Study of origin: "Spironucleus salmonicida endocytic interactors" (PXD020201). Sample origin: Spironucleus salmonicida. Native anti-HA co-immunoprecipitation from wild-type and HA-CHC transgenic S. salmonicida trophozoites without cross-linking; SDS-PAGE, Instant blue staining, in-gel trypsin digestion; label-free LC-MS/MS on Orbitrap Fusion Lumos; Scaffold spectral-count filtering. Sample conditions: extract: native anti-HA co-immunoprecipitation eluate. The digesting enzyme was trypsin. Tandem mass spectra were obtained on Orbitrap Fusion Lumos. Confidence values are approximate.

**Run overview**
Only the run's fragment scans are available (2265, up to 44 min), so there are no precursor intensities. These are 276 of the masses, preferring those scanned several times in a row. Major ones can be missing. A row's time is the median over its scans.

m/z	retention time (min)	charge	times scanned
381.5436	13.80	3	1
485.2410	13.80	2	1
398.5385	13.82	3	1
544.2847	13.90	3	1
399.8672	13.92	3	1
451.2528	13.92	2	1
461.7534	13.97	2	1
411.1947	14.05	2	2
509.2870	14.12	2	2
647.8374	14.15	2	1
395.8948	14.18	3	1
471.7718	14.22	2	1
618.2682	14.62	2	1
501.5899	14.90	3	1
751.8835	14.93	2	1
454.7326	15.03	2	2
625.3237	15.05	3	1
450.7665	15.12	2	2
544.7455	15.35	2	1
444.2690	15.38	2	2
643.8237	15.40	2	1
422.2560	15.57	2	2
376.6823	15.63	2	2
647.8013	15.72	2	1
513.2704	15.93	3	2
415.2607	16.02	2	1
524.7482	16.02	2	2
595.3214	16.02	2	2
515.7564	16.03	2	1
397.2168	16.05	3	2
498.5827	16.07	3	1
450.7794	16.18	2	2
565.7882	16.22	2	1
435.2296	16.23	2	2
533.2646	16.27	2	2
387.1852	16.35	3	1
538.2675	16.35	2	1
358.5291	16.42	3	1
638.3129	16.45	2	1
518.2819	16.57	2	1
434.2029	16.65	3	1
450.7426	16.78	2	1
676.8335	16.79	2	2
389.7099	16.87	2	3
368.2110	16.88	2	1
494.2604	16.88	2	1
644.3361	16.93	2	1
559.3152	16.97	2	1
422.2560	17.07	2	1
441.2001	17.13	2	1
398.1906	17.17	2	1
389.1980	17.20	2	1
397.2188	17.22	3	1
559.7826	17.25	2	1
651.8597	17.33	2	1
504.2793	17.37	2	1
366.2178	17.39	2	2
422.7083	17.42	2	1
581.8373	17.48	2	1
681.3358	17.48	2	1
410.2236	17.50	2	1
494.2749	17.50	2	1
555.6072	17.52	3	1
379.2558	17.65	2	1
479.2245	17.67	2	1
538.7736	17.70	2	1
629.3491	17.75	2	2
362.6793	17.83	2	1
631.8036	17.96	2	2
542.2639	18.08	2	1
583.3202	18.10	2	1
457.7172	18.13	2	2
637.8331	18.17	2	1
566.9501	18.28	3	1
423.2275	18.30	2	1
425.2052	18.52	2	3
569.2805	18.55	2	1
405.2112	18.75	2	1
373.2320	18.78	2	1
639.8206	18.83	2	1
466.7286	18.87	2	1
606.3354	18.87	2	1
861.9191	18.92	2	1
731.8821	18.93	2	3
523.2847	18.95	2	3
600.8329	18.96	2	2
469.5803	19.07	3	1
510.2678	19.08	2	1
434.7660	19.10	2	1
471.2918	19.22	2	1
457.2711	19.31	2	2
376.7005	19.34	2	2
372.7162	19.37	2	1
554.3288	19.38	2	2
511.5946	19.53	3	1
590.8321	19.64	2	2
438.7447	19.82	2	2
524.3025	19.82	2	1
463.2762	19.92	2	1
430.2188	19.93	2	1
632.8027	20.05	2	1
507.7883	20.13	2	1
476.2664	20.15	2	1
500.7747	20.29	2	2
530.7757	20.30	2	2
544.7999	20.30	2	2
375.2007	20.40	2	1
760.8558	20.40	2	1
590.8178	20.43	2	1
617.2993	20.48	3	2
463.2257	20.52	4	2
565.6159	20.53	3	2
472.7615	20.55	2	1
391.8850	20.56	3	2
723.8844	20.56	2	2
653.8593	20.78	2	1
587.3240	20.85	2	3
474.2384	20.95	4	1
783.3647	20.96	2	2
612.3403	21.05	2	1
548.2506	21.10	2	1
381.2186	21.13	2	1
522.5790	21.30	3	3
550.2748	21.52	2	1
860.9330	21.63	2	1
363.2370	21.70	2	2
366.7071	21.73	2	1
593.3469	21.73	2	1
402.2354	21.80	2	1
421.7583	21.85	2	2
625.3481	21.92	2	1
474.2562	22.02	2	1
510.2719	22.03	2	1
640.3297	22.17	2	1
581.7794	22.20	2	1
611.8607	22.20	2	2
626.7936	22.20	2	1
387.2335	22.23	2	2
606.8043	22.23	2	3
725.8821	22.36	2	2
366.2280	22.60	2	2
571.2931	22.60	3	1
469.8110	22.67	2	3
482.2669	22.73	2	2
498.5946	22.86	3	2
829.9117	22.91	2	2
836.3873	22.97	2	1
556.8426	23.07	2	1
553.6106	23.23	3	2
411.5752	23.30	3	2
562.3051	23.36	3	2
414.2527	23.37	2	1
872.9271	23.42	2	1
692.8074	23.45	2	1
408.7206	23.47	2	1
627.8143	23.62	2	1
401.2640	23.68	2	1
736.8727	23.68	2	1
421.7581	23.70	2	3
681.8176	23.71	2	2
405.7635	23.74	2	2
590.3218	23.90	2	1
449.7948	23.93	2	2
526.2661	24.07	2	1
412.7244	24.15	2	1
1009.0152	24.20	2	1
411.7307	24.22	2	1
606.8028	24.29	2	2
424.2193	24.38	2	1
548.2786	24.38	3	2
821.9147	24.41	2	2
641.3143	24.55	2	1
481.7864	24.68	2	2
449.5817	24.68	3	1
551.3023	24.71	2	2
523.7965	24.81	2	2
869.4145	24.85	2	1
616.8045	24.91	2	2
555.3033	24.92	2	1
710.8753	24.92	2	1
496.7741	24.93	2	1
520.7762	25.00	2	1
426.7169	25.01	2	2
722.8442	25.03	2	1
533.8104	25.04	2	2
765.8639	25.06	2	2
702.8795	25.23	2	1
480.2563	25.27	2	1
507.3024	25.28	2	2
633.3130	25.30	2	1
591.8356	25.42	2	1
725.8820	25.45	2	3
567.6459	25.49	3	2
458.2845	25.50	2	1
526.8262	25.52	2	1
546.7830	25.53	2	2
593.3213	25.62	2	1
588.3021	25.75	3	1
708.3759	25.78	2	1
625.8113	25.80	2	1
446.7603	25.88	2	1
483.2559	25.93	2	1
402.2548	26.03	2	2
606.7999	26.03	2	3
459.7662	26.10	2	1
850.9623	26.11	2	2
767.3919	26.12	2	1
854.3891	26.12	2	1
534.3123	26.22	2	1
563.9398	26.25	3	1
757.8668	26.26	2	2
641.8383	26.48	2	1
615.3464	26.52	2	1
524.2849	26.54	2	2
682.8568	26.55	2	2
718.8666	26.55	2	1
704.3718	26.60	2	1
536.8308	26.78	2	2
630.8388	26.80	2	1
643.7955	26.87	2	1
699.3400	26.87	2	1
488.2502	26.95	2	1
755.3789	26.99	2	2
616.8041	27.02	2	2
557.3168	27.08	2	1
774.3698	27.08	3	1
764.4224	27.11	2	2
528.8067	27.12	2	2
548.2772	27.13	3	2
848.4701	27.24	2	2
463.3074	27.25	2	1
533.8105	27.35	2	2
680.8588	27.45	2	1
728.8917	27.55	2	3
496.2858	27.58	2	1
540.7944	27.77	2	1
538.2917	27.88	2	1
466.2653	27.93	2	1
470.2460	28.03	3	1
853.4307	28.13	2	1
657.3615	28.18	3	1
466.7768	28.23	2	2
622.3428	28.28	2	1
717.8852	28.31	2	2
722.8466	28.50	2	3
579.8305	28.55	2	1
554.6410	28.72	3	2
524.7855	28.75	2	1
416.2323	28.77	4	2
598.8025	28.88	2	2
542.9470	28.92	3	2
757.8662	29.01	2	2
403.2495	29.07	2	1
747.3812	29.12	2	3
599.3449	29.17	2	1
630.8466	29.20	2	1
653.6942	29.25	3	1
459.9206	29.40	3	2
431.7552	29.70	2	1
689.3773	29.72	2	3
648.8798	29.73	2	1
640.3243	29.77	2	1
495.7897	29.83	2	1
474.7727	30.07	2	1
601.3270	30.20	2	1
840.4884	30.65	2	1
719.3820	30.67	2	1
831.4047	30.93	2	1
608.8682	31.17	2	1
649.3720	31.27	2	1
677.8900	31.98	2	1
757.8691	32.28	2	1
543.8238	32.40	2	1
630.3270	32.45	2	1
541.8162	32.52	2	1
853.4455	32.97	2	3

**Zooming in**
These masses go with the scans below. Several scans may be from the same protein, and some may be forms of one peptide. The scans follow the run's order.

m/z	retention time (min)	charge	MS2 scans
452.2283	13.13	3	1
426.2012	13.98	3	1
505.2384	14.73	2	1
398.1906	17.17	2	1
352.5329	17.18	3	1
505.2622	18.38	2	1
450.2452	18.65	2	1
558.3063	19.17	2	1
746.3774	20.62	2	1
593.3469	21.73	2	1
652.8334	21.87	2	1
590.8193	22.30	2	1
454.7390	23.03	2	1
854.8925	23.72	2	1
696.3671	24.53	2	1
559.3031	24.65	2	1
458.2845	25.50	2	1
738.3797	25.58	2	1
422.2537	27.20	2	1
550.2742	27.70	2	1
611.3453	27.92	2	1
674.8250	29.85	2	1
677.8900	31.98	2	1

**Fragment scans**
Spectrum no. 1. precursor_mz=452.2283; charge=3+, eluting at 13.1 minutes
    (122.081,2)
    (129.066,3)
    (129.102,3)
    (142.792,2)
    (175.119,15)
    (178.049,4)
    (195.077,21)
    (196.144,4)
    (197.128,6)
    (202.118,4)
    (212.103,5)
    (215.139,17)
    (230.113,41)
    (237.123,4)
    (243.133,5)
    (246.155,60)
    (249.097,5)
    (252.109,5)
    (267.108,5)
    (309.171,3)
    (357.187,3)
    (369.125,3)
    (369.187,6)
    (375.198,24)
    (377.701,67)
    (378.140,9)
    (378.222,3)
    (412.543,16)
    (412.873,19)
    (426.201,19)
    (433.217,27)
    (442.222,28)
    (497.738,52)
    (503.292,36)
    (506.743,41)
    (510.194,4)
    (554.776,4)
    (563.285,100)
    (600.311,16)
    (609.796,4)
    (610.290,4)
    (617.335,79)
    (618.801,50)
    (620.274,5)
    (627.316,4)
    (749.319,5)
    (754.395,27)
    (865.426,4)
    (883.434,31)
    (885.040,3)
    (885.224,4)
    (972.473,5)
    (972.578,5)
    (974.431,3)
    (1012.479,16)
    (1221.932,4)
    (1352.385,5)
Fragment ions: 175.119: y(1)+ +R, 246.155: y(2)+ +A, 375.198: y(3)+ +E, 503.292: y(4)+ +K, 617.335: y(5)+ +N, 309.171: y(5)++, 754.395: y(6)+ +H, 377.701: y(6)++, 883.434: y(7)+ +E, 442.222: y(7)++, 1012.479: y(8)+ +E, 506.743: y(8)++, 563.285: y(9)++ +I, 627.316: y(10)++ +Q, 230.113: b(2)+ +TQ, 357.187: y(3)-H2O+, 600.311: y(5)-NH3+, 369.187: y(6)-NH3++, 865.426: y(7)-H2O+, 433.217: y(7)-H2O++, 497.738: y(8)-H2O++, 554.776: y(9)-NH3++, 618.801: y(10)-NH3++, 212.103: b(2)-H2O+, 202.118: a(2)+, 215.139: IE-CO internal, 243.133: IE internal, 249.097: EH-H2O internal, 252.109: HN internal, 267.108: EH internal, 510.194: EEHN internal
Candidate sequences: {"TQIEEHNKEAR": 0.99}
Source protein: Dynein heavy chain (SS50377_20700, A0A9P8M0H3)

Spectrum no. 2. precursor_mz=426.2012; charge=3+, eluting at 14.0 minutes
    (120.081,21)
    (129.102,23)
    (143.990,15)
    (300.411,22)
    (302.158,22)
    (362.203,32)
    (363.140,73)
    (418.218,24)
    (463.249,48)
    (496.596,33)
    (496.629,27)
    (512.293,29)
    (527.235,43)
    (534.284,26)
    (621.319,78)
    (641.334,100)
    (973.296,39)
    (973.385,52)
Fragment ions: 362.203: y(3)+ +SQK, 463.249: y(4)+ +T, 534.284: y(5)+ +A, 621.319: y(6)+ +S, 527.235: b(4)+, 129.102: y(1)-H2O+, 302.158: y(6)-H2O++, 363.140: b(3)-NH3+, 120.081: immonium F
Candidate sequences: {"QHNFESATSQK": 0.99}
Source protein: Dynein heavy chain (SS50377_20700, A0A9P8M0H3)

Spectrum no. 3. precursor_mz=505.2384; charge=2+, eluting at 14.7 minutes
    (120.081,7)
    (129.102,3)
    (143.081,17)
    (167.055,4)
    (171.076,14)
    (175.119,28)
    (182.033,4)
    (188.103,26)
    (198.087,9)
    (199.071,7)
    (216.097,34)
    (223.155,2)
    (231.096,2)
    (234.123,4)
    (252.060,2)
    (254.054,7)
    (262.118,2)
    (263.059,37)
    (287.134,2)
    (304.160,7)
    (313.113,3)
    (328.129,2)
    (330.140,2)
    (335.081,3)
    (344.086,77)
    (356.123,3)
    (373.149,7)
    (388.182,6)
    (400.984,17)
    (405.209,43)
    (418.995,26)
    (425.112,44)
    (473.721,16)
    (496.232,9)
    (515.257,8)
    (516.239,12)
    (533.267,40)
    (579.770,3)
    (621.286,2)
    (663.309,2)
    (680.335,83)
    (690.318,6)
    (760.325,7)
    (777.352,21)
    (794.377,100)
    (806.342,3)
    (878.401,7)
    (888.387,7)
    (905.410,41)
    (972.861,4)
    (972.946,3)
Fragment ions: 175.119: y(1)+ +R, 304.160: y(2)+ +E, 405.209: y(3)+ +T, 533.267: y(4)+ +Q, 680.335: y(5)+ +F, 794.377: y(6)+ +N, 216.097: b(2)+ +NT, 330.140: b(3)+ +N, 287.134: y(2)-NH3+, 388.182: y(3)-NH3+, 515.257: y(4)-H2O+, 516.239: y(4)-NH3+, 663.309: y(5)-NH3+, 777.352: y(6)-NH3+, 878.401: y(7)-NH3+, 198.087: b(2)-H2O+, 199.071: b(2)-NH3+, 313.113: b(3)-NH3+, 188.103: a(2)+, 496.232: parent-H2O++, 231.096: TE internal, 234.123: NF-CO internal, 262.118: NF internal, 120.081: immonium F
Candidate sequences: {"NTNFQTER": 0.99}
Source protein: Dynein heavy chain (SS50377_20700, A0A9P8M0H3)

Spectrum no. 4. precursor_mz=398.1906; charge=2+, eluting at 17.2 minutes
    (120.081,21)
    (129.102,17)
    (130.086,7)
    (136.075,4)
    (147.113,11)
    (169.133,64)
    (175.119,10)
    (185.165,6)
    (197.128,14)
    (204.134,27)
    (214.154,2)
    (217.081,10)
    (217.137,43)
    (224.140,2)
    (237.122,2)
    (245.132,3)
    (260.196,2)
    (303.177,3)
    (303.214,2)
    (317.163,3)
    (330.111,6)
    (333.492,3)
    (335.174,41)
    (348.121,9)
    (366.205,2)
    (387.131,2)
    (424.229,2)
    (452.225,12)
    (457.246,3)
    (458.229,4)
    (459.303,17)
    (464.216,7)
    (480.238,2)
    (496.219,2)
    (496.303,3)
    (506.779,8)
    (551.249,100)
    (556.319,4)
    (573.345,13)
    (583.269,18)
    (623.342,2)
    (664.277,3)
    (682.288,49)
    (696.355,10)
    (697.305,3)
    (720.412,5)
Fragment ions: 147.113: y(1)+ +K, 204.134: y(2)+ +G, 335.174: y(3)+ +M, 464.216: y(4)+ +E, 551.249: y(5)+ +S, 682.288: y(6)+ +M, 245.132: b(2)+ +LM, 129.102: y(1)-H2O+, 130.086: y(1)-NH3+, 317.163: y(3)-H2O+, 664.277: y(6)-H2O+, 217.137: a(2)+, 217.081: SE internal, 330.111: MSE-H2O internal, 348.121: MSE internal
Candidate sequences: {"LMSEMGK": 0.99}
Source protein: Dynein heavy chain (SS50377_20700, A0A9P8M0H3)

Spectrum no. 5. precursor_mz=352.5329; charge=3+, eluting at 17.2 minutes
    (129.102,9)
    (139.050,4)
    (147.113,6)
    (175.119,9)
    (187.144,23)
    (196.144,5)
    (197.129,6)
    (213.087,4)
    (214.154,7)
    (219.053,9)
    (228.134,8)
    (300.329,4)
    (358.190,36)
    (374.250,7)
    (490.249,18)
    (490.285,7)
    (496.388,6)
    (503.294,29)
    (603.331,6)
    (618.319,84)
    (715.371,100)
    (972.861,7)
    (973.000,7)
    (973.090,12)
Fragment ions: 175.119: y(1)+ +R, 374.250: y(3)+ +AK, 503.294: y(4)+ +E, 618.319: y(5)+ +D, 715.371: y(6)+ +P, 358.190: y(6)++, 228.134: b(2)+ +VQ, 213.087: PD internal
Candidate sequences: {"VQLPDEAKR": 0.99}
Source protein: Dynein heavy chain (SS50377_20700, A0A9P8M0H3)

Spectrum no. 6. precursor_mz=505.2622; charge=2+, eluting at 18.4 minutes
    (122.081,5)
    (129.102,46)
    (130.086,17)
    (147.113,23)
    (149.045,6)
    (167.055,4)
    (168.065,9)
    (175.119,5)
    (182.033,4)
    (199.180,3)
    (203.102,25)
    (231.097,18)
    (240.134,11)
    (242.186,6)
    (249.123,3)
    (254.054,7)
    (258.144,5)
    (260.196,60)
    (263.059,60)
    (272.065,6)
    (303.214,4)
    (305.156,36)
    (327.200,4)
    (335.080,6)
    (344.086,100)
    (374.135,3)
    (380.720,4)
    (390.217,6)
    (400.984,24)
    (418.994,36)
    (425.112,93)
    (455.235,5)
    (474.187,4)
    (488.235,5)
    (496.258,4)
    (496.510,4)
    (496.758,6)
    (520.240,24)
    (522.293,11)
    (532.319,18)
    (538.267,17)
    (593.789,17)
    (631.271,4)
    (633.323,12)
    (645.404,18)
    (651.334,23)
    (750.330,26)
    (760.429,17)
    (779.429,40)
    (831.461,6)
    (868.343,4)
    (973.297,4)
Fragment ions: 147.113: y(1)+ +K, 260.196: y(2)+ +L, 522.293: y(4)+ +FD, 651.334: y(5)+ +E, 779.429: y(6)+ +K, 390.217: y(6)++, 231.097: b(2)+ +TE, 488.235: b(4)+ +KE, 750.330: b(6)+ +FD, 129.102: y(1)-H2O+, 130.086: y(1)-NH3+, 242.186: y(2)-H2O+, 633.323: y(5)-H2O+, 203.102: a(2)+, 496.258: parent-H2O++, 520.240: KEFD internal
Candidate sequences: {"TEKEFDLK": 0.99}
Source protein: Dynein heavy chain (SS50377_20700, A0A9P8M0H3)

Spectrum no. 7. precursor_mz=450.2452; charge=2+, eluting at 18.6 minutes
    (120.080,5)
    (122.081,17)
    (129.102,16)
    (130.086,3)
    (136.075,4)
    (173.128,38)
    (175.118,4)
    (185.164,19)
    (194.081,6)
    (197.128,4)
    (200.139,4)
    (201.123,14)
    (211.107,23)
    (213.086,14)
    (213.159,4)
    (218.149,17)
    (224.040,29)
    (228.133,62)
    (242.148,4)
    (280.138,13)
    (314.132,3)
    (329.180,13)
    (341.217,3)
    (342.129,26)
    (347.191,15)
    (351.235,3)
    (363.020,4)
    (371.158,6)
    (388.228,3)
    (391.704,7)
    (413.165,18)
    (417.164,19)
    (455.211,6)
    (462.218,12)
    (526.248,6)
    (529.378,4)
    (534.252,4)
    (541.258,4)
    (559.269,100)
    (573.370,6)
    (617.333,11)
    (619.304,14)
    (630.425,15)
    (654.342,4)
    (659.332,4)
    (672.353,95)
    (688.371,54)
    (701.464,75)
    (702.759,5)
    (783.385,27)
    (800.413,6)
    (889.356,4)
Relative to scan 5, this peptide measures about 156.10 Da lighter. The peaks in common include that scan's b(2)+. Shifted by that mass, divided by the ion's charge: scan 5's y(3)+ to 218.149 (y(2)+ here), y(4)+ to 347.191 (y(3)+ here), y(5)+ to 462.218 (y(4)+ here), y(6)+ to 559.269 (y(5)+ here), y(6)++ to 280.138 (y(5)++ here).
Fragment ions: 218.149: y(2)+ +AK, 347.191: y(3)+ +E, 462.218: y(4)+ +D, 559.269: y(5)+ +P, 280.138: y(5)++, 672.353: y(6)+ +L, 800.413: y(7)+ +Q, 228.133: b(2)+ +VQ, 341.217: b(3)+ +L, 129.102: y(1)-H2O+, 130.086: y(1)-NH3+, 201.123: y(2)-NH3+, 329.180: y(3)-H2O+, 541.258: y(5)-H2O+, 654.342: y(6)-H2O+, 783.385: y(7)-NH3+, 391.704: y(7)-H2O++, 211.107: b(2)-NH3+, 200.139: a(2)+, 213.086: PD internal, 242.148: QL internal, 342.129: PDE internal, 413.165: PDEA internal, 455.211: LPDE internal
Candidate sequences: {"VQLPDEAK": 0.99}
Source protein: Dynein heavy chain (SS50377_20700, A0A9P8M0H3)

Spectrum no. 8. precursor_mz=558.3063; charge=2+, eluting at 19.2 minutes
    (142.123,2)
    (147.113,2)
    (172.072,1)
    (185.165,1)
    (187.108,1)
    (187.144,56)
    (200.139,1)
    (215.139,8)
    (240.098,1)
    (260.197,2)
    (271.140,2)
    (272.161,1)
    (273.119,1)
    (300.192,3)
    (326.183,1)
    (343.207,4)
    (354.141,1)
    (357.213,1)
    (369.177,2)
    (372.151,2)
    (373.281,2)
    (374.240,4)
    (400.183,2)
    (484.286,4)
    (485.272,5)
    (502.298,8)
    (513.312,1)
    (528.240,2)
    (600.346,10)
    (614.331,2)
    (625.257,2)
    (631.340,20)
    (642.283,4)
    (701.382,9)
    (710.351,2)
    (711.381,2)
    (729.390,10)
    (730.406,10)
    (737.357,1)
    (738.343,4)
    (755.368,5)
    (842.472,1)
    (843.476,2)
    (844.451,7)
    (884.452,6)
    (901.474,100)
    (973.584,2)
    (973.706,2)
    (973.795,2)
Fragment ions: 147.113: y(1)+ +K, 260.197: y(2)+ +I, 374.240: y(3)+ +N, 502.298: y(4)+ +Q, 631.340: y(5)+ +E, 730.406: y(6)+ +V, 844.451: y(7)+ +N, 901.474: y(8)+ +G, 215.139: b(2)+ +TI, 272.161: b(3)+ +G, 485.272: b(5)+ +NV, 357.213: y(3)-NH3+, 484.286: y(4)-H2O+, 884.452: y(8)-NH3+, 369.177: b(4)-NH3+, 187.144: a(2)+, 172.072: GN internal, 271.140: GNV internal, 354.141: EQN-H2O internal, 372.151: EQN internal, 400.183: GNVE internal
Candidate sequences: {"TIGNVEQNIK": 0.99}
Source protein: Dynein heavy chain (SS50377_20700, A0A9P8M0H3)

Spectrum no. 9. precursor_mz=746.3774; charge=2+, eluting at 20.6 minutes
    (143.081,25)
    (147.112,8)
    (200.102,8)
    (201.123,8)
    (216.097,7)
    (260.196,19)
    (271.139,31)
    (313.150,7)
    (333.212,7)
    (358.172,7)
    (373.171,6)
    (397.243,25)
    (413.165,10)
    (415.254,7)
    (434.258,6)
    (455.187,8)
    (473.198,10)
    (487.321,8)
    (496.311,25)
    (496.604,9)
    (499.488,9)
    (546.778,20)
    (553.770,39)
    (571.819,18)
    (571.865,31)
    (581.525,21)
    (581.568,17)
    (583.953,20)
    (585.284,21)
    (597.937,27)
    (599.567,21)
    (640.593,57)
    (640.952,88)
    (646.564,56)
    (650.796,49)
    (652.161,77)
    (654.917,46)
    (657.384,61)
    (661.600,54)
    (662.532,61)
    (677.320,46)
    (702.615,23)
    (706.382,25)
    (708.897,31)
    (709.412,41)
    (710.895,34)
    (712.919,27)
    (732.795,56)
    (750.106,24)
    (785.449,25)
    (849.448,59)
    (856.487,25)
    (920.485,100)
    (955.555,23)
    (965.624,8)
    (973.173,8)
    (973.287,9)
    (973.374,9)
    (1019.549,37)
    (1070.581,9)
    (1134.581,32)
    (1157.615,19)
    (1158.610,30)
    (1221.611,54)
Fragment ions: 147.112: y(1)+ +K, 260.196: y(2)+ +L, 487.321: y(4)+ +NI, 849.448: y(7)+ +TM[+15.9949]N, 920.485: y(8)+ +A, 1019.549: y(9)+ +V, 1134.581: y(10)+ +D, 1221.611: y(11)+ +S, 143.081: b(2)+ +AA, 271.139: b(3)+ +Q, 358.172: b(4)+ +S, 473.198: b(5)+ +D, 785.449: y(7)-CH4SO+, 856.487: y(8)-CH4SO+, 955.555: y(9)-CH4SO+, 1070.581: y(10)-CH4SO+, 1157.615: y(11)-CH4SO+, 455.187: b(5)-H2O+, 373.171: SDVA internal
Candidate sequences: {"AAQSDVATM[+15.9949]NNILK": 0.99}
Source protein: Dynein heavy chain (SS50377_20700, A0A9P8M0H3)

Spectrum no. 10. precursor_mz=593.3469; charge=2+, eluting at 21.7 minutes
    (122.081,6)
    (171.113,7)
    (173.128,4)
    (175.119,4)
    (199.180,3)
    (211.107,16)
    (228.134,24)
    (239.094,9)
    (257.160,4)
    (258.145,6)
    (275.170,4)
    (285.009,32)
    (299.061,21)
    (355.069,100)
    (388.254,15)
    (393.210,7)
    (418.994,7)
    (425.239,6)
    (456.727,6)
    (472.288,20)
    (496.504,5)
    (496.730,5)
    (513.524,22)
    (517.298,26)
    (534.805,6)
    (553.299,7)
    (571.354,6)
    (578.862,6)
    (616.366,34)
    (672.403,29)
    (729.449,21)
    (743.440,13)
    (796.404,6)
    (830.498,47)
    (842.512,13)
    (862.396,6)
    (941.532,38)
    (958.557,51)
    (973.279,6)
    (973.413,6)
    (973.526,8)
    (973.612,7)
Fragment ions: 275.170: y(2)+ +QK, 388.254: y(3)+ +I, 517.298: y(4)+ +E, 616.366: y(5)+ +V, 729.449: y(6)+ +L, 830.498: y(7)+ +T, 958.557: y(8)+ +Q, 228.134: b(2)+ +VQ, 257.160: y(2)-H2O+, 258.145: y(2)-NH3+, 941.532: y(8)-NH3+, 534.805: y(9)-H2O++, 211.107: b(2)-NH3+, 553.299: b(5)-NH3+
Candidate sequences: {"VQQTLVEIQK": 0.99}
Source protein: Dynein heavy chain (SS50377_20700, A0A9P8M0H3)

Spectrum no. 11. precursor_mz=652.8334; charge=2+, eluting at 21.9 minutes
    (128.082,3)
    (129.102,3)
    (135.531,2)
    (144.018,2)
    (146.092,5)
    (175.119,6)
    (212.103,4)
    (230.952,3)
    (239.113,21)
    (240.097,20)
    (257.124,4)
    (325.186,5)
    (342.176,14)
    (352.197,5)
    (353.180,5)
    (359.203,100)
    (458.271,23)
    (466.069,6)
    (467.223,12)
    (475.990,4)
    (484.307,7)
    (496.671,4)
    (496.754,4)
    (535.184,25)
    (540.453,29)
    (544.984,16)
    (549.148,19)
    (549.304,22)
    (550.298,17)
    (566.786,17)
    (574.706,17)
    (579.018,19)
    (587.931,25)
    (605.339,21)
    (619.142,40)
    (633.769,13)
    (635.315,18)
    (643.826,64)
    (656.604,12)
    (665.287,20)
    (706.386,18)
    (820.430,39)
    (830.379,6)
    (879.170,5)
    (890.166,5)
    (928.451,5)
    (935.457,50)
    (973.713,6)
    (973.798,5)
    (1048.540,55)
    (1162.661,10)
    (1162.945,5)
Fragment ions: 175.119: y(1)+ +R, 359.203: y(3)+ +PS, 458.271: y(4)+ +V, 605.339: y(5)+ +F, 706.386: y(6)+ +T, 820.430: y(7)+ +N, 935.457: y(8)+ +D, 1048.540: y(9)+ +I, 257.124: b(2)+ +QQ, 342.176: y(3)-NH3+, 239.113: b(2)-H2O+, 240.097: b(2)-NH3+, 352.197: b(3)-H2O+, 353.180: b(3)-NH3+, 467.223: b(4)-H2O+, 928.451: b(8)-H2O+, 643.826: parent-H2O++
Candidate sequences: {"QQIDNTFVPSR": 0.99}
Source protein: Dynein heavy chain (SS50377_20700, A0A9P8M0H3)

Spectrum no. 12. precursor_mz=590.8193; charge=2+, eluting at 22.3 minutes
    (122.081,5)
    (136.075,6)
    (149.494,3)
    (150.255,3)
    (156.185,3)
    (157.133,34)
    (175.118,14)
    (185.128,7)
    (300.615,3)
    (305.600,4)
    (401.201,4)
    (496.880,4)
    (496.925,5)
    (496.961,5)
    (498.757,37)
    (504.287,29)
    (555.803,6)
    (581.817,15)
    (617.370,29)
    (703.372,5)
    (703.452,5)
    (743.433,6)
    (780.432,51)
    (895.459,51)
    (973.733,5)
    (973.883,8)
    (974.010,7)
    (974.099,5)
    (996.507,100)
Fragment ions: 175.118: y(1)+ +R, 504.287: y(4)+ +NSK, 617.370: y(5)+ +L, 780.432: y(6)+ +Y, 895.459: y(7)+ +D, 996.507: y(8)+ +T, 498.757: y(8)++, 185.128: b(2)+ +AL, 401.201: b(4)+ +TD, 157.133: a(2)+, 581.817: parent-H2O++, 136.075: immonium Y
Candidate sequences: {"ALTDYLNSKR": 0.99}
Source protein: Dynein heavy chain (SS50377_20700, A0A9P8M0H3)

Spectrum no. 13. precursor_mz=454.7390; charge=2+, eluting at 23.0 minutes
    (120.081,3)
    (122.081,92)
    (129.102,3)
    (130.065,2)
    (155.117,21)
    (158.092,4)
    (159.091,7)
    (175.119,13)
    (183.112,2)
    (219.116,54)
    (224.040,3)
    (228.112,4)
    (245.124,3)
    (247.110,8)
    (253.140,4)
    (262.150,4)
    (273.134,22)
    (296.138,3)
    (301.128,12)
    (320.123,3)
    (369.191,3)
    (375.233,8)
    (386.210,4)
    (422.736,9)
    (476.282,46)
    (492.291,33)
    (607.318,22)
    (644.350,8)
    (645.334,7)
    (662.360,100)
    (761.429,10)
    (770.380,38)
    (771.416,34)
Fragment ions: 175.119: y(1)+ +R, 262.150: y(2)+ +S, 375.233: y(3)+ +I, 476.282: y(4)+ +T, 662.360: y(5)+ +W, 761.429: y(6)+ +V, 247.110: b(2)+ +M[+15.9949]V, 158.092: y(1)-NH3+, 245.124: y(2)-NH3+, 644.350: y(5)-H2O+, 645.334: y(5)-NH3+, 183.112: b(2)-CH4SO+, 369.191: b(3)-CH4SO+, 219.116: a(2)+, 422.736: parent-CH4SO++, 159.091: immonium W
Candidate sequences: {"M[+15.9949]VWTISR": 0.90}
Source protein: Dynein heavy chain (SS50377_20700, A0A9P8M0H3)

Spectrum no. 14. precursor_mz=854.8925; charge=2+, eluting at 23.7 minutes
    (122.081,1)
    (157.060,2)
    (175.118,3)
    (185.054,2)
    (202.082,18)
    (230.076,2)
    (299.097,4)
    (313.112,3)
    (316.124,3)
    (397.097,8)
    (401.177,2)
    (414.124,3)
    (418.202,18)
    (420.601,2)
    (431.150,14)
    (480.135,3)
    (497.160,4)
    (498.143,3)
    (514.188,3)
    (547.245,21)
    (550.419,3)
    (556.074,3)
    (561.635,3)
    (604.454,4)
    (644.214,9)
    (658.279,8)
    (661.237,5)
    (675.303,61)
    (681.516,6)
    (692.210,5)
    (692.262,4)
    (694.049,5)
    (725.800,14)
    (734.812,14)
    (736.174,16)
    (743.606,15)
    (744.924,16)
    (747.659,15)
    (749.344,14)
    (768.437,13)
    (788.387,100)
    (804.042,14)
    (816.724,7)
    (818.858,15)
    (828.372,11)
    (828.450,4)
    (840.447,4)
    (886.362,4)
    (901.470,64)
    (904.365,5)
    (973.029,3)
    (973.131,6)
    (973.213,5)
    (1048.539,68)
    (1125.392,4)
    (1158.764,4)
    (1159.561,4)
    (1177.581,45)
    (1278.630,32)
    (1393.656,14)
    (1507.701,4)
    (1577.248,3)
Fragment ions: 175.118: y(1)+ +R, 418.202: y(3)+ +NE, 547.245: y(4)+ +E, 675.303: y(5)+ +Q, 788.387: y(6)+ +I, 901.470: y(7)+ +I, 1048.539: y(8)+ +F, 1177.581: y(9)+ +E, 1278.630: y(10)+ +T, 1393.656: y(11)+ +D, 1507.701: y(12)+ +N, 202.082: b(2)+ +SN, 316.124: b(3)+ +N, 431.150: b(4)+ +D, 661.237: b(6)+ +TE, 401.177: y(3)-NH3+, 658.279: y(5)-NH3+, 1159.561: y(9)-H2O+, 185.054: b(2)-NH3+, 299.097: b(3)-NH3+, 414.124: b(4)-NH3+, 514.188: b(5)-H2O+, 644.214: b(6)-NH3+, 904.365: b(8)-NH3+, 230.076: ND internal
Candidate sequences: {"SNNDTEFIIQENER": 0.99}
Source protein: Dynein heavy chain (SS50377_20700, A0A9P8M0H3)

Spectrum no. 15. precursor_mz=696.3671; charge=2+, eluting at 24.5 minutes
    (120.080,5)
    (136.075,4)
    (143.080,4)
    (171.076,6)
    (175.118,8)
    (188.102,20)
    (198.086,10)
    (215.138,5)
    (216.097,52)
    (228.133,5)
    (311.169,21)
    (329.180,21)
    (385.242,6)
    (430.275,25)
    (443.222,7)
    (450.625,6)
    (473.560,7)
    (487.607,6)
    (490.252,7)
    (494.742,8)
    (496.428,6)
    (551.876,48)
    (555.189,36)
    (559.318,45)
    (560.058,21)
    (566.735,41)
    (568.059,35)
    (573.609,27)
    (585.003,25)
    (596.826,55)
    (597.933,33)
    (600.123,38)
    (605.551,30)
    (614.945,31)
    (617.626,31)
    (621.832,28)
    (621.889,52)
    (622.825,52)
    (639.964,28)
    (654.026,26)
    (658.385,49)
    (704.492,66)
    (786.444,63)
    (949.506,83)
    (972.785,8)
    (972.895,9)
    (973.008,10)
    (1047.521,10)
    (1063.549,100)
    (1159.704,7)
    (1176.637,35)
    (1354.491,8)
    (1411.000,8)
Fragment ions: 175.118: y(1)+ +R, 430.275: y(4)+ +AIA, 559.318: y(5)+ +E, 658.385: y(6)+ +V, 786.444: y(7)+ +Q, 949.506: y(8)+ +Y, 1063.549: y(9)+ +N, 1176.637: y(10)+ +L, 216.097: b(2)+ +NT, 329.180: b(3)+ +L, 443.222: b(4)+ +N, 198.086: b(2)-H2O+, 311.169: b(3)-H2O+, 188.102: a(2)+, 136.075: immonium Y
Candidate sequences: {"NTLNYQVEAIAR": 0.99}
Source protein: Dynein heavy chain (SS50377_20700, A0A9P8M0H3)

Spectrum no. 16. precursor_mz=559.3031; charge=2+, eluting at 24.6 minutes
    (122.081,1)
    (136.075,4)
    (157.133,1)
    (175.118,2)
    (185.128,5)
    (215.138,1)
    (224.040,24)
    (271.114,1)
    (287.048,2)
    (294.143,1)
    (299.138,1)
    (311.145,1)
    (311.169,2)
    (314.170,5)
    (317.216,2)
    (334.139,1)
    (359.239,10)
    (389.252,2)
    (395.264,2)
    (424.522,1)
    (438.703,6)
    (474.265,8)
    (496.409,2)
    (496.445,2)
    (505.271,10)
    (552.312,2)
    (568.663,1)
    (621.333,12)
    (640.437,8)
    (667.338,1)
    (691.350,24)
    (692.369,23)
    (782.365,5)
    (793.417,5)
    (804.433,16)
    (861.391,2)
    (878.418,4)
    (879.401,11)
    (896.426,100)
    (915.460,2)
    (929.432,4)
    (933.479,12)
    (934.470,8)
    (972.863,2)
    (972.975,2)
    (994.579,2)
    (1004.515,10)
Fragment ions: 175.118: y(1)+ +R, 505.271: y(4)+ +TQT, 691.350: y(5)+ +W, 804.433: y(6)+ +I, 933.479: y(7)+ +E, 1004.515: y(8)+ +A, 185.128: b(2)+ +IA, 314.170: b(3)+ +E, 915.460: y(7)-H2O+, 157.133: a(2)+
Candidate sequences: {"IAEIWTQTR": 0.99}
Source protein: Dynein heavy chain (SS50377_20700, A0A9P8M0H3)
Probably co-isolated: TSFDDYITR (2+, m/z 559.26): 389.252: y(3)+, 552.312: y(4)+, 667.338: y(5)+, 782.365: y(6)+, 929.432: y(7)+

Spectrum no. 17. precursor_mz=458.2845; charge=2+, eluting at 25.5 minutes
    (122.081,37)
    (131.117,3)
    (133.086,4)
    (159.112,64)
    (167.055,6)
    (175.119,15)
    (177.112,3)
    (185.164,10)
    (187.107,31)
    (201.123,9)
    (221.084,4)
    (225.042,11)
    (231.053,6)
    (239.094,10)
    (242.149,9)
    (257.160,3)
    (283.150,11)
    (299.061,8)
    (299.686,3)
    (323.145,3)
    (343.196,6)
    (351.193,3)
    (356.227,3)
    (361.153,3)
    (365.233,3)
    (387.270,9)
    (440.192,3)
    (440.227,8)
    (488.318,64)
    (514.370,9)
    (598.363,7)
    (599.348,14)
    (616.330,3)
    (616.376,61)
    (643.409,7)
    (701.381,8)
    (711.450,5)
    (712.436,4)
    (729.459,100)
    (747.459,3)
Fragment ions: 175.119: y(1)+ +R, 387.270: y(3)+ +IV, 488.318: y(4)+ +T, 616.376: y(5)+ +Q, 729.459: y(6)+ +L, 365.233: y(6)++, 187.107: b(2)+ +SV, 257.160: y(2)-NH3+, 598.363: y(5)-H2O+, 599.348: y(5)-NH3+, 299.686: y(5)-H2O++, 711.450: y(6)-H2O+, 712.436: y(6)-NH3+, 356.227: y(6)-H2O++, 159.112: a(2)+, 242.149: LQ internal, 343.196: LQT internal
Candidate sequences: {"SVLQTIVR": 0.99}
Source protein: Dynein heavy chain (SS50377_20700, A0A9P8M0H3)

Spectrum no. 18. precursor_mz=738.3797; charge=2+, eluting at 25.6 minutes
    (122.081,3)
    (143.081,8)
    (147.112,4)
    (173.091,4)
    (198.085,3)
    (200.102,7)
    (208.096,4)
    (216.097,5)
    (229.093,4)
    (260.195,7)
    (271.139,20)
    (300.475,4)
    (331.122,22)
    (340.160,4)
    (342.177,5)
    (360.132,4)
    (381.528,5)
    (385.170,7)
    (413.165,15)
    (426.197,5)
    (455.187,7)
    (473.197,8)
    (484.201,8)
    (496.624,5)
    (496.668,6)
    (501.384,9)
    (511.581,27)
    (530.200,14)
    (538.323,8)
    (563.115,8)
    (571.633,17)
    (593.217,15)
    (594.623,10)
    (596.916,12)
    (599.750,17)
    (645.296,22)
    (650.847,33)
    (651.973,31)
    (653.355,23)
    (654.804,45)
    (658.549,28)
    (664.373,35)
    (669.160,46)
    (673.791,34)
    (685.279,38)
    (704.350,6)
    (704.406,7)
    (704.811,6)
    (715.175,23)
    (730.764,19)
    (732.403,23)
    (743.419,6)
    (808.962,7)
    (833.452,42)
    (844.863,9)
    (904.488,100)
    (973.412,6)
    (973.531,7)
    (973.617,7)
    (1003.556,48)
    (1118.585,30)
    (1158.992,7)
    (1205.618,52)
Relative to scan 9, this peptide measures about 16.00 Da lighter. Recurring here: that scan's b(2)+, b(3)+, b(5)+, y(1)+ and y(2)+. Moved by the same mass: scan 9's y(7)+ to 833.452, y(8)+ to 904.488, y(9)+ to 1003.556, y(10)+ to 1118.585, y(11)+ to 1205.618.
Fragment ions: 147.112: y(1)+ +K, 260.195: y(2)+ +L, 732.403: y(6)+, 833.452: y(7)+ +T, 904.488: y(8)+ +A, 1003.556: y(9)+ +V, 1118.585: y(10)+ +D, 1205.618: y(11)+ +S, 143.081: b(2)+ +AA, 271.139: b(3)+ +Q, 473.197: b(5)+ +SD, 340.160: b(4)-H2O+, 455.187: b(5)-H2O+, 331.122: QSD internal, 342.177: NNI internal, 360.132: MNN internal
Candidate sequences: {"AAQSDVATMNNILK": 0.99}
Source protein: Dynein heavy chain (SS50377_20700, A0A9P8M0H3)

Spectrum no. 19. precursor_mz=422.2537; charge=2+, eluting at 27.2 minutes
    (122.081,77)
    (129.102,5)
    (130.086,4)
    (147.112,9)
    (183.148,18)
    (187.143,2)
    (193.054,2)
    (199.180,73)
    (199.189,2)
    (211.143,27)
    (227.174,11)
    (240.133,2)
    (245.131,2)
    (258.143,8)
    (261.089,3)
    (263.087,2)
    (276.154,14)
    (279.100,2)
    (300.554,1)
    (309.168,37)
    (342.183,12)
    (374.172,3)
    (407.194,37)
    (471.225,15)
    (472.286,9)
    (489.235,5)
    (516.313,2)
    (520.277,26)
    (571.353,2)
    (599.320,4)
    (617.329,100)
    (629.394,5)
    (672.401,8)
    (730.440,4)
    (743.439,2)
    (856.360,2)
Fragment ions: 147.112: y(1)+ +K, 276.154: y(2)+ +E, 407.194: y(3)+ +M, 520.277: y(4)+ +L, 617.329: y(5)+ +P, 309.168: y(5)++, 227.174: b(2)+ +LL, 129.102: y(1)-H2O+, 130.086: y(1)-NH3+, 258.143: y(2)-H2O+, 599.320: y(5)-H2O+, 199.180: a(2)+, 183.148: LP-CO internal, 211.143: LP internal, 245.131: LM internal, 261.089: ME internal, 342.183: PLM internal, 374.172: LME internal, 471.225: PLME internal
Candidate sequences: {"LLPLMEK": 0.90}
Source protein: Dynein heavy chain (SS50377_20700, A0A9P8M0H3)

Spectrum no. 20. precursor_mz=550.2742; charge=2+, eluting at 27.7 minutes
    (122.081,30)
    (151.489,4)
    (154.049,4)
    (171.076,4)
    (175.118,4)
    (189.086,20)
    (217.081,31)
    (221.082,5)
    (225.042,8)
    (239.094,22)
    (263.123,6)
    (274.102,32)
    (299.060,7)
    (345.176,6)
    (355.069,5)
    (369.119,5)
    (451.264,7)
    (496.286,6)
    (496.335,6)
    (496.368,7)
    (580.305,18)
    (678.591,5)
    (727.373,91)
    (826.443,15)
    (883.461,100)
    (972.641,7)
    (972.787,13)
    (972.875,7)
Fragment ions: 175.118: y(1)+ +R, 451.264: y(3)+ +LY, 580.305: y(4)+ +E, 727.373: y(5)+ +F, 826.443: y(6)+ +V, 883.461: y(7)+ +G, 217.081: b(2)+ +SE, 274.102: b(3)+ +G, 189.086: a(2)+
Candidate sequences: {"SEGVFELYR": 0.99}
Source protein: Dynein heavy chain (SS50377_20700, A0A9P8M0H3)

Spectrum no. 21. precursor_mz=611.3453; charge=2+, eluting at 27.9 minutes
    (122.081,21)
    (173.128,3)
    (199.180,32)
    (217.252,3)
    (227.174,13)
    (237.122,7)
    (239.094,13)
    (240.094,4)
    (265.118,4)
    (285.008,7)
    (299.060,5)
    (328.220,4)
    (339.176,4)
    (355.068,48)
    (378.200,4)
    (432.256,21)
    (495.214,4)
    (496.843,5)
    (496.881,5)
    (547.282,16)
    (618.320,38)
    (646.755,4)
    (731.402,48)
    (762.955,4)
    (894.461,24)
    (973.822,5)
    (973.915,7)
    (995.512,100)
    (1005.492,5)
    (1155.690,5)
Fragment ions: 432.256: y(4)+, 547.282: y(5)+ +D, 618.320: y(6)+ +A, 731.402: y(7)+ +L, 894.461: y(8)+ +Y, 995.512: y(9)+ +T, 227.174: b(2)+ +II, 328.220: b(3)+ +T, 199.180: a(2)+, 237.122: TY-CO internal, 265.118: TY internal, 378.200: ITY internal
Candidate sequences: {"IITYLADVASR": 0.99}
Source protein: Dynein heavy chain (SS50377_20700, A0A9P8M0H3)

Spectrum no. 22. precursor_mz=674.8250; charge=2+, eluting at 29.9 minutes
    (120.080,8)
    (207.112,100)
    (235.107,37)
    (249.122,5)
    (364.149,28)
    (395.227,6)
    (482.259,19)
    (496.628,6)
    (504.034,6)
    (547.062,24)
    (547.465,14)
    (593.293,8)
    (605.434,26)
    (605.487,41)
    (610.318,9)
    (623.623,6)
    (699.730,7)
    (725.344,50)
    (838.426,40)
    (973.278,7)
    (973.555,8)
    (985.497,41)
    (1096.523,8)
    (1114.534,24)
Fragment ions: 395.227: y(3)+ +FTK, 482.259: y(4)+ +S, 610.318: y(5)+ +Q, 725.344: y(6)+ +D, 838.426: y(7)+ +I, 985.497: y(8)+ +F, 1114.534: y(9)+ +E, 235.107: b(2)+ +SF, 364.149: b(3)+ +E, 593.293: y(5)-NH3+, 1096.523: y(9)-H2O+, 207.112: a(2)+, 249.122: FT internal, 120.080: immonium F
Candidate sequences: {"SFEFIDQSFTK": 0.99}
Source protein: Dynein heavy chain (SS50377_20700, A0A9P8M0H3)

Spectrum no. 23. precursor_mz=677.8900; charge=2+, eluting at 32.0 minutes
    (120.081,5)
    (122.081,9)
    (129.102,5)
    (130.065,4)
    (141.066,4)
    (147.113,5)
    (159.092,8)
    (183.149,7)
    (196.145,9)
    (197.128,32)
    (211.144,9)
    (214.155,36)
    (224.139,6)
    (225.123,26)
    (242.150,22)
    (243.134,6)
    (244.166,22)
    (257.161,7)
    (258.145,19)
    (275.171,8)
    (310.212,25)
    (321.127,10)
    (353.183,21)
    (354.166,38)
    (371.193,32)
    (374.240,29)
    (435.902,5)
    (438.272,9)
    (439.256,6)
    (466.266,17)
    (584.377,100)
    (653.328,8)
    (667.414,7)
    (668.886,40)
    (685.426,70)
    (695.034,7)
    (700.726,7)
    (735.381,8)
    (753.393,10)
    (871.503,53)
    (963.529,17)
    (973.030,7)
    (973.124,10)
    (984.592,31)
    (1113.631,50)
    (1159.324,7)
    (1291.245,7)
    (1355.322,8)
Fragment ions: 147.113: y(1)+ +K, 275.171: y(2)+ +Q, 374.240: y(3)+ +V, 584.377: y(5)+ +PI, 685.426: y(6)+ +T, 871.503: y(7)+ +W, 984.592: y(8)+ +L, 1113.631: y(9)+ +E, 242.150: b(2)+ +QL, 371.193: b(3)+ +E, 129.102: y(1)-H2O+, 257.161: y(2)-H2O+, 258.145: y(2)-NH3+, 667.414: y(6)-H2O+, 224.139: b(2)-H2O+, 225.123: b(2)-NH3+, 353.183: b(3)-H2O+, 354.166: b(3)-NH3+, 466.266: b(4)-H2O+, 653.328: b(5)-NH3+, 753.393: b(6)-H2O+, 963.529: b(8)-H2O+, 214.155: a(2)+, 668.886: parent-H2O++, 183.149: PI-CO internal, 211.144: PI internal, 243.134: LE internal, 310.212: PIV internal, 438.272: PIVQ internal, 159.092: immonium W
Candidate sequences: {"QLELWTPIVQK": 0.99}
Source protein: Dynein heavy chain (SS50377_20700, A0A9P8M0H3)

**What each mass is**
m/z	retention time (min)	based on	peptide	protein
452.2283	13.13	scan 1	TQIEEHNKEAR	Dynein heavy chain (A0A9P8M0H3)
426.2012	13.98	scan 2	QHNFESATSQK	Dynein heavy chain (A0A9P8M0H3)
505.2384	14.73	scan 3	NTNFQTER	Dynein heavy chain (A0A9P8M0H3)
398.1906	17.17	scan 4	LMSEMGK	Dynein heavy chain (A0A9P8M0H3)
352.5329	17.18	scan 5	VQLPDEAKR	Dynein heavy chain (A0A9P8M0H3)
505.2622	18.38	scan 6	TEKEFDLK	Dynein heavy chain (A0A9P8M0H3)
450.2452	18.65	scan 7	VQLPDEAK	Dynein heavy chain (A0A9P8M0H3)
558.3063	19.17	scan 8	TIGNVEQNIK	Dynein heavy chain (A0A9P8M0H3)
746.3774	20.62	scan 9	AAQSDVATM[+15.9949]NNILK	Dynein heavy chain (A0A9P8M0H3)
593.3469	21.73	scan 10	VQQTLVEIQK	Dynein heavy chain (A0A9P8M0H3)
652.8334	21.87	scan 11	QQIDNTFVPSR	Dynein heavy chain (A0A9P8M0H3)
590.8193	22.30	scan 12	ALTDYLNSKR	Dynein heavy chain (A0A9P8M0H3)
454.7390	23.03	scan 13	M[+15.9949]VWTISR	Dynein heavy chain (A0A9P8M0H3)
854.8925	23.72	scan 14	SNNDTEFIIQENER	Dynein heavy chain (A0A9P8M0H3)
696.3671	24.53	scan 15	NTLNYQVEAIAR	Dynein heavy chain (A0A9P8M0H3)
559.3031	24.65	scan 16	IAEIWTQTR	Dynein heavy chain (A0A9P8M0H3)
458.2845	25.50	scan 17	SVLQTIVR	Dynein heavy chain (A0A9P8M0H3)
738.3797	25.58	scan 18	AAQSDVATMNNILK	Dynein heavy chain (A0A9P8M0H3)
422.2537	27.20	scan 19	LLPLMEK	Dynein heavy chain (A0A9P8M0H3)
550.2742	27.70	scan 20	SEGVFELYR	Dynein heavy chain (A0A9P8M0H3)
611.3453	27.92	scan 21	IITYLADVASR	Dynein heavy chain (A0A9P8M0H3)
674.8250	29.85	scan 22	SFEFIDQSFTK	Dynein heavy chain (A0A9P8M0H3)
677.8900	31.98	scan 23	QLELWTPIVQK	Dynein heavy chain (A0A9P8M0H3)

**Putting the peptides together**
- Scans 1, 2, 3, 4, 5, 6, 7, 8, 9, 10, 11, 12, 13, 14, 15, 16, 17, 18, 19, 20, 21, 22 and 23: 22 peptides of Dynein heavy chain (SS50377_20700, A0A9P8M0H3). These scans cover residues 15-25, 181-205, 316-322, 330-336, 400-410, 422-429, 509-519, 568-575, 677-690, 856-865, 1061-1072, 1087-1097, 1159-1168, 1357-1364, 1376-1384, 1568-1578, 1776-1784, 1874-1882, 1893-1899 and 1930-1939 of its 5158 residues.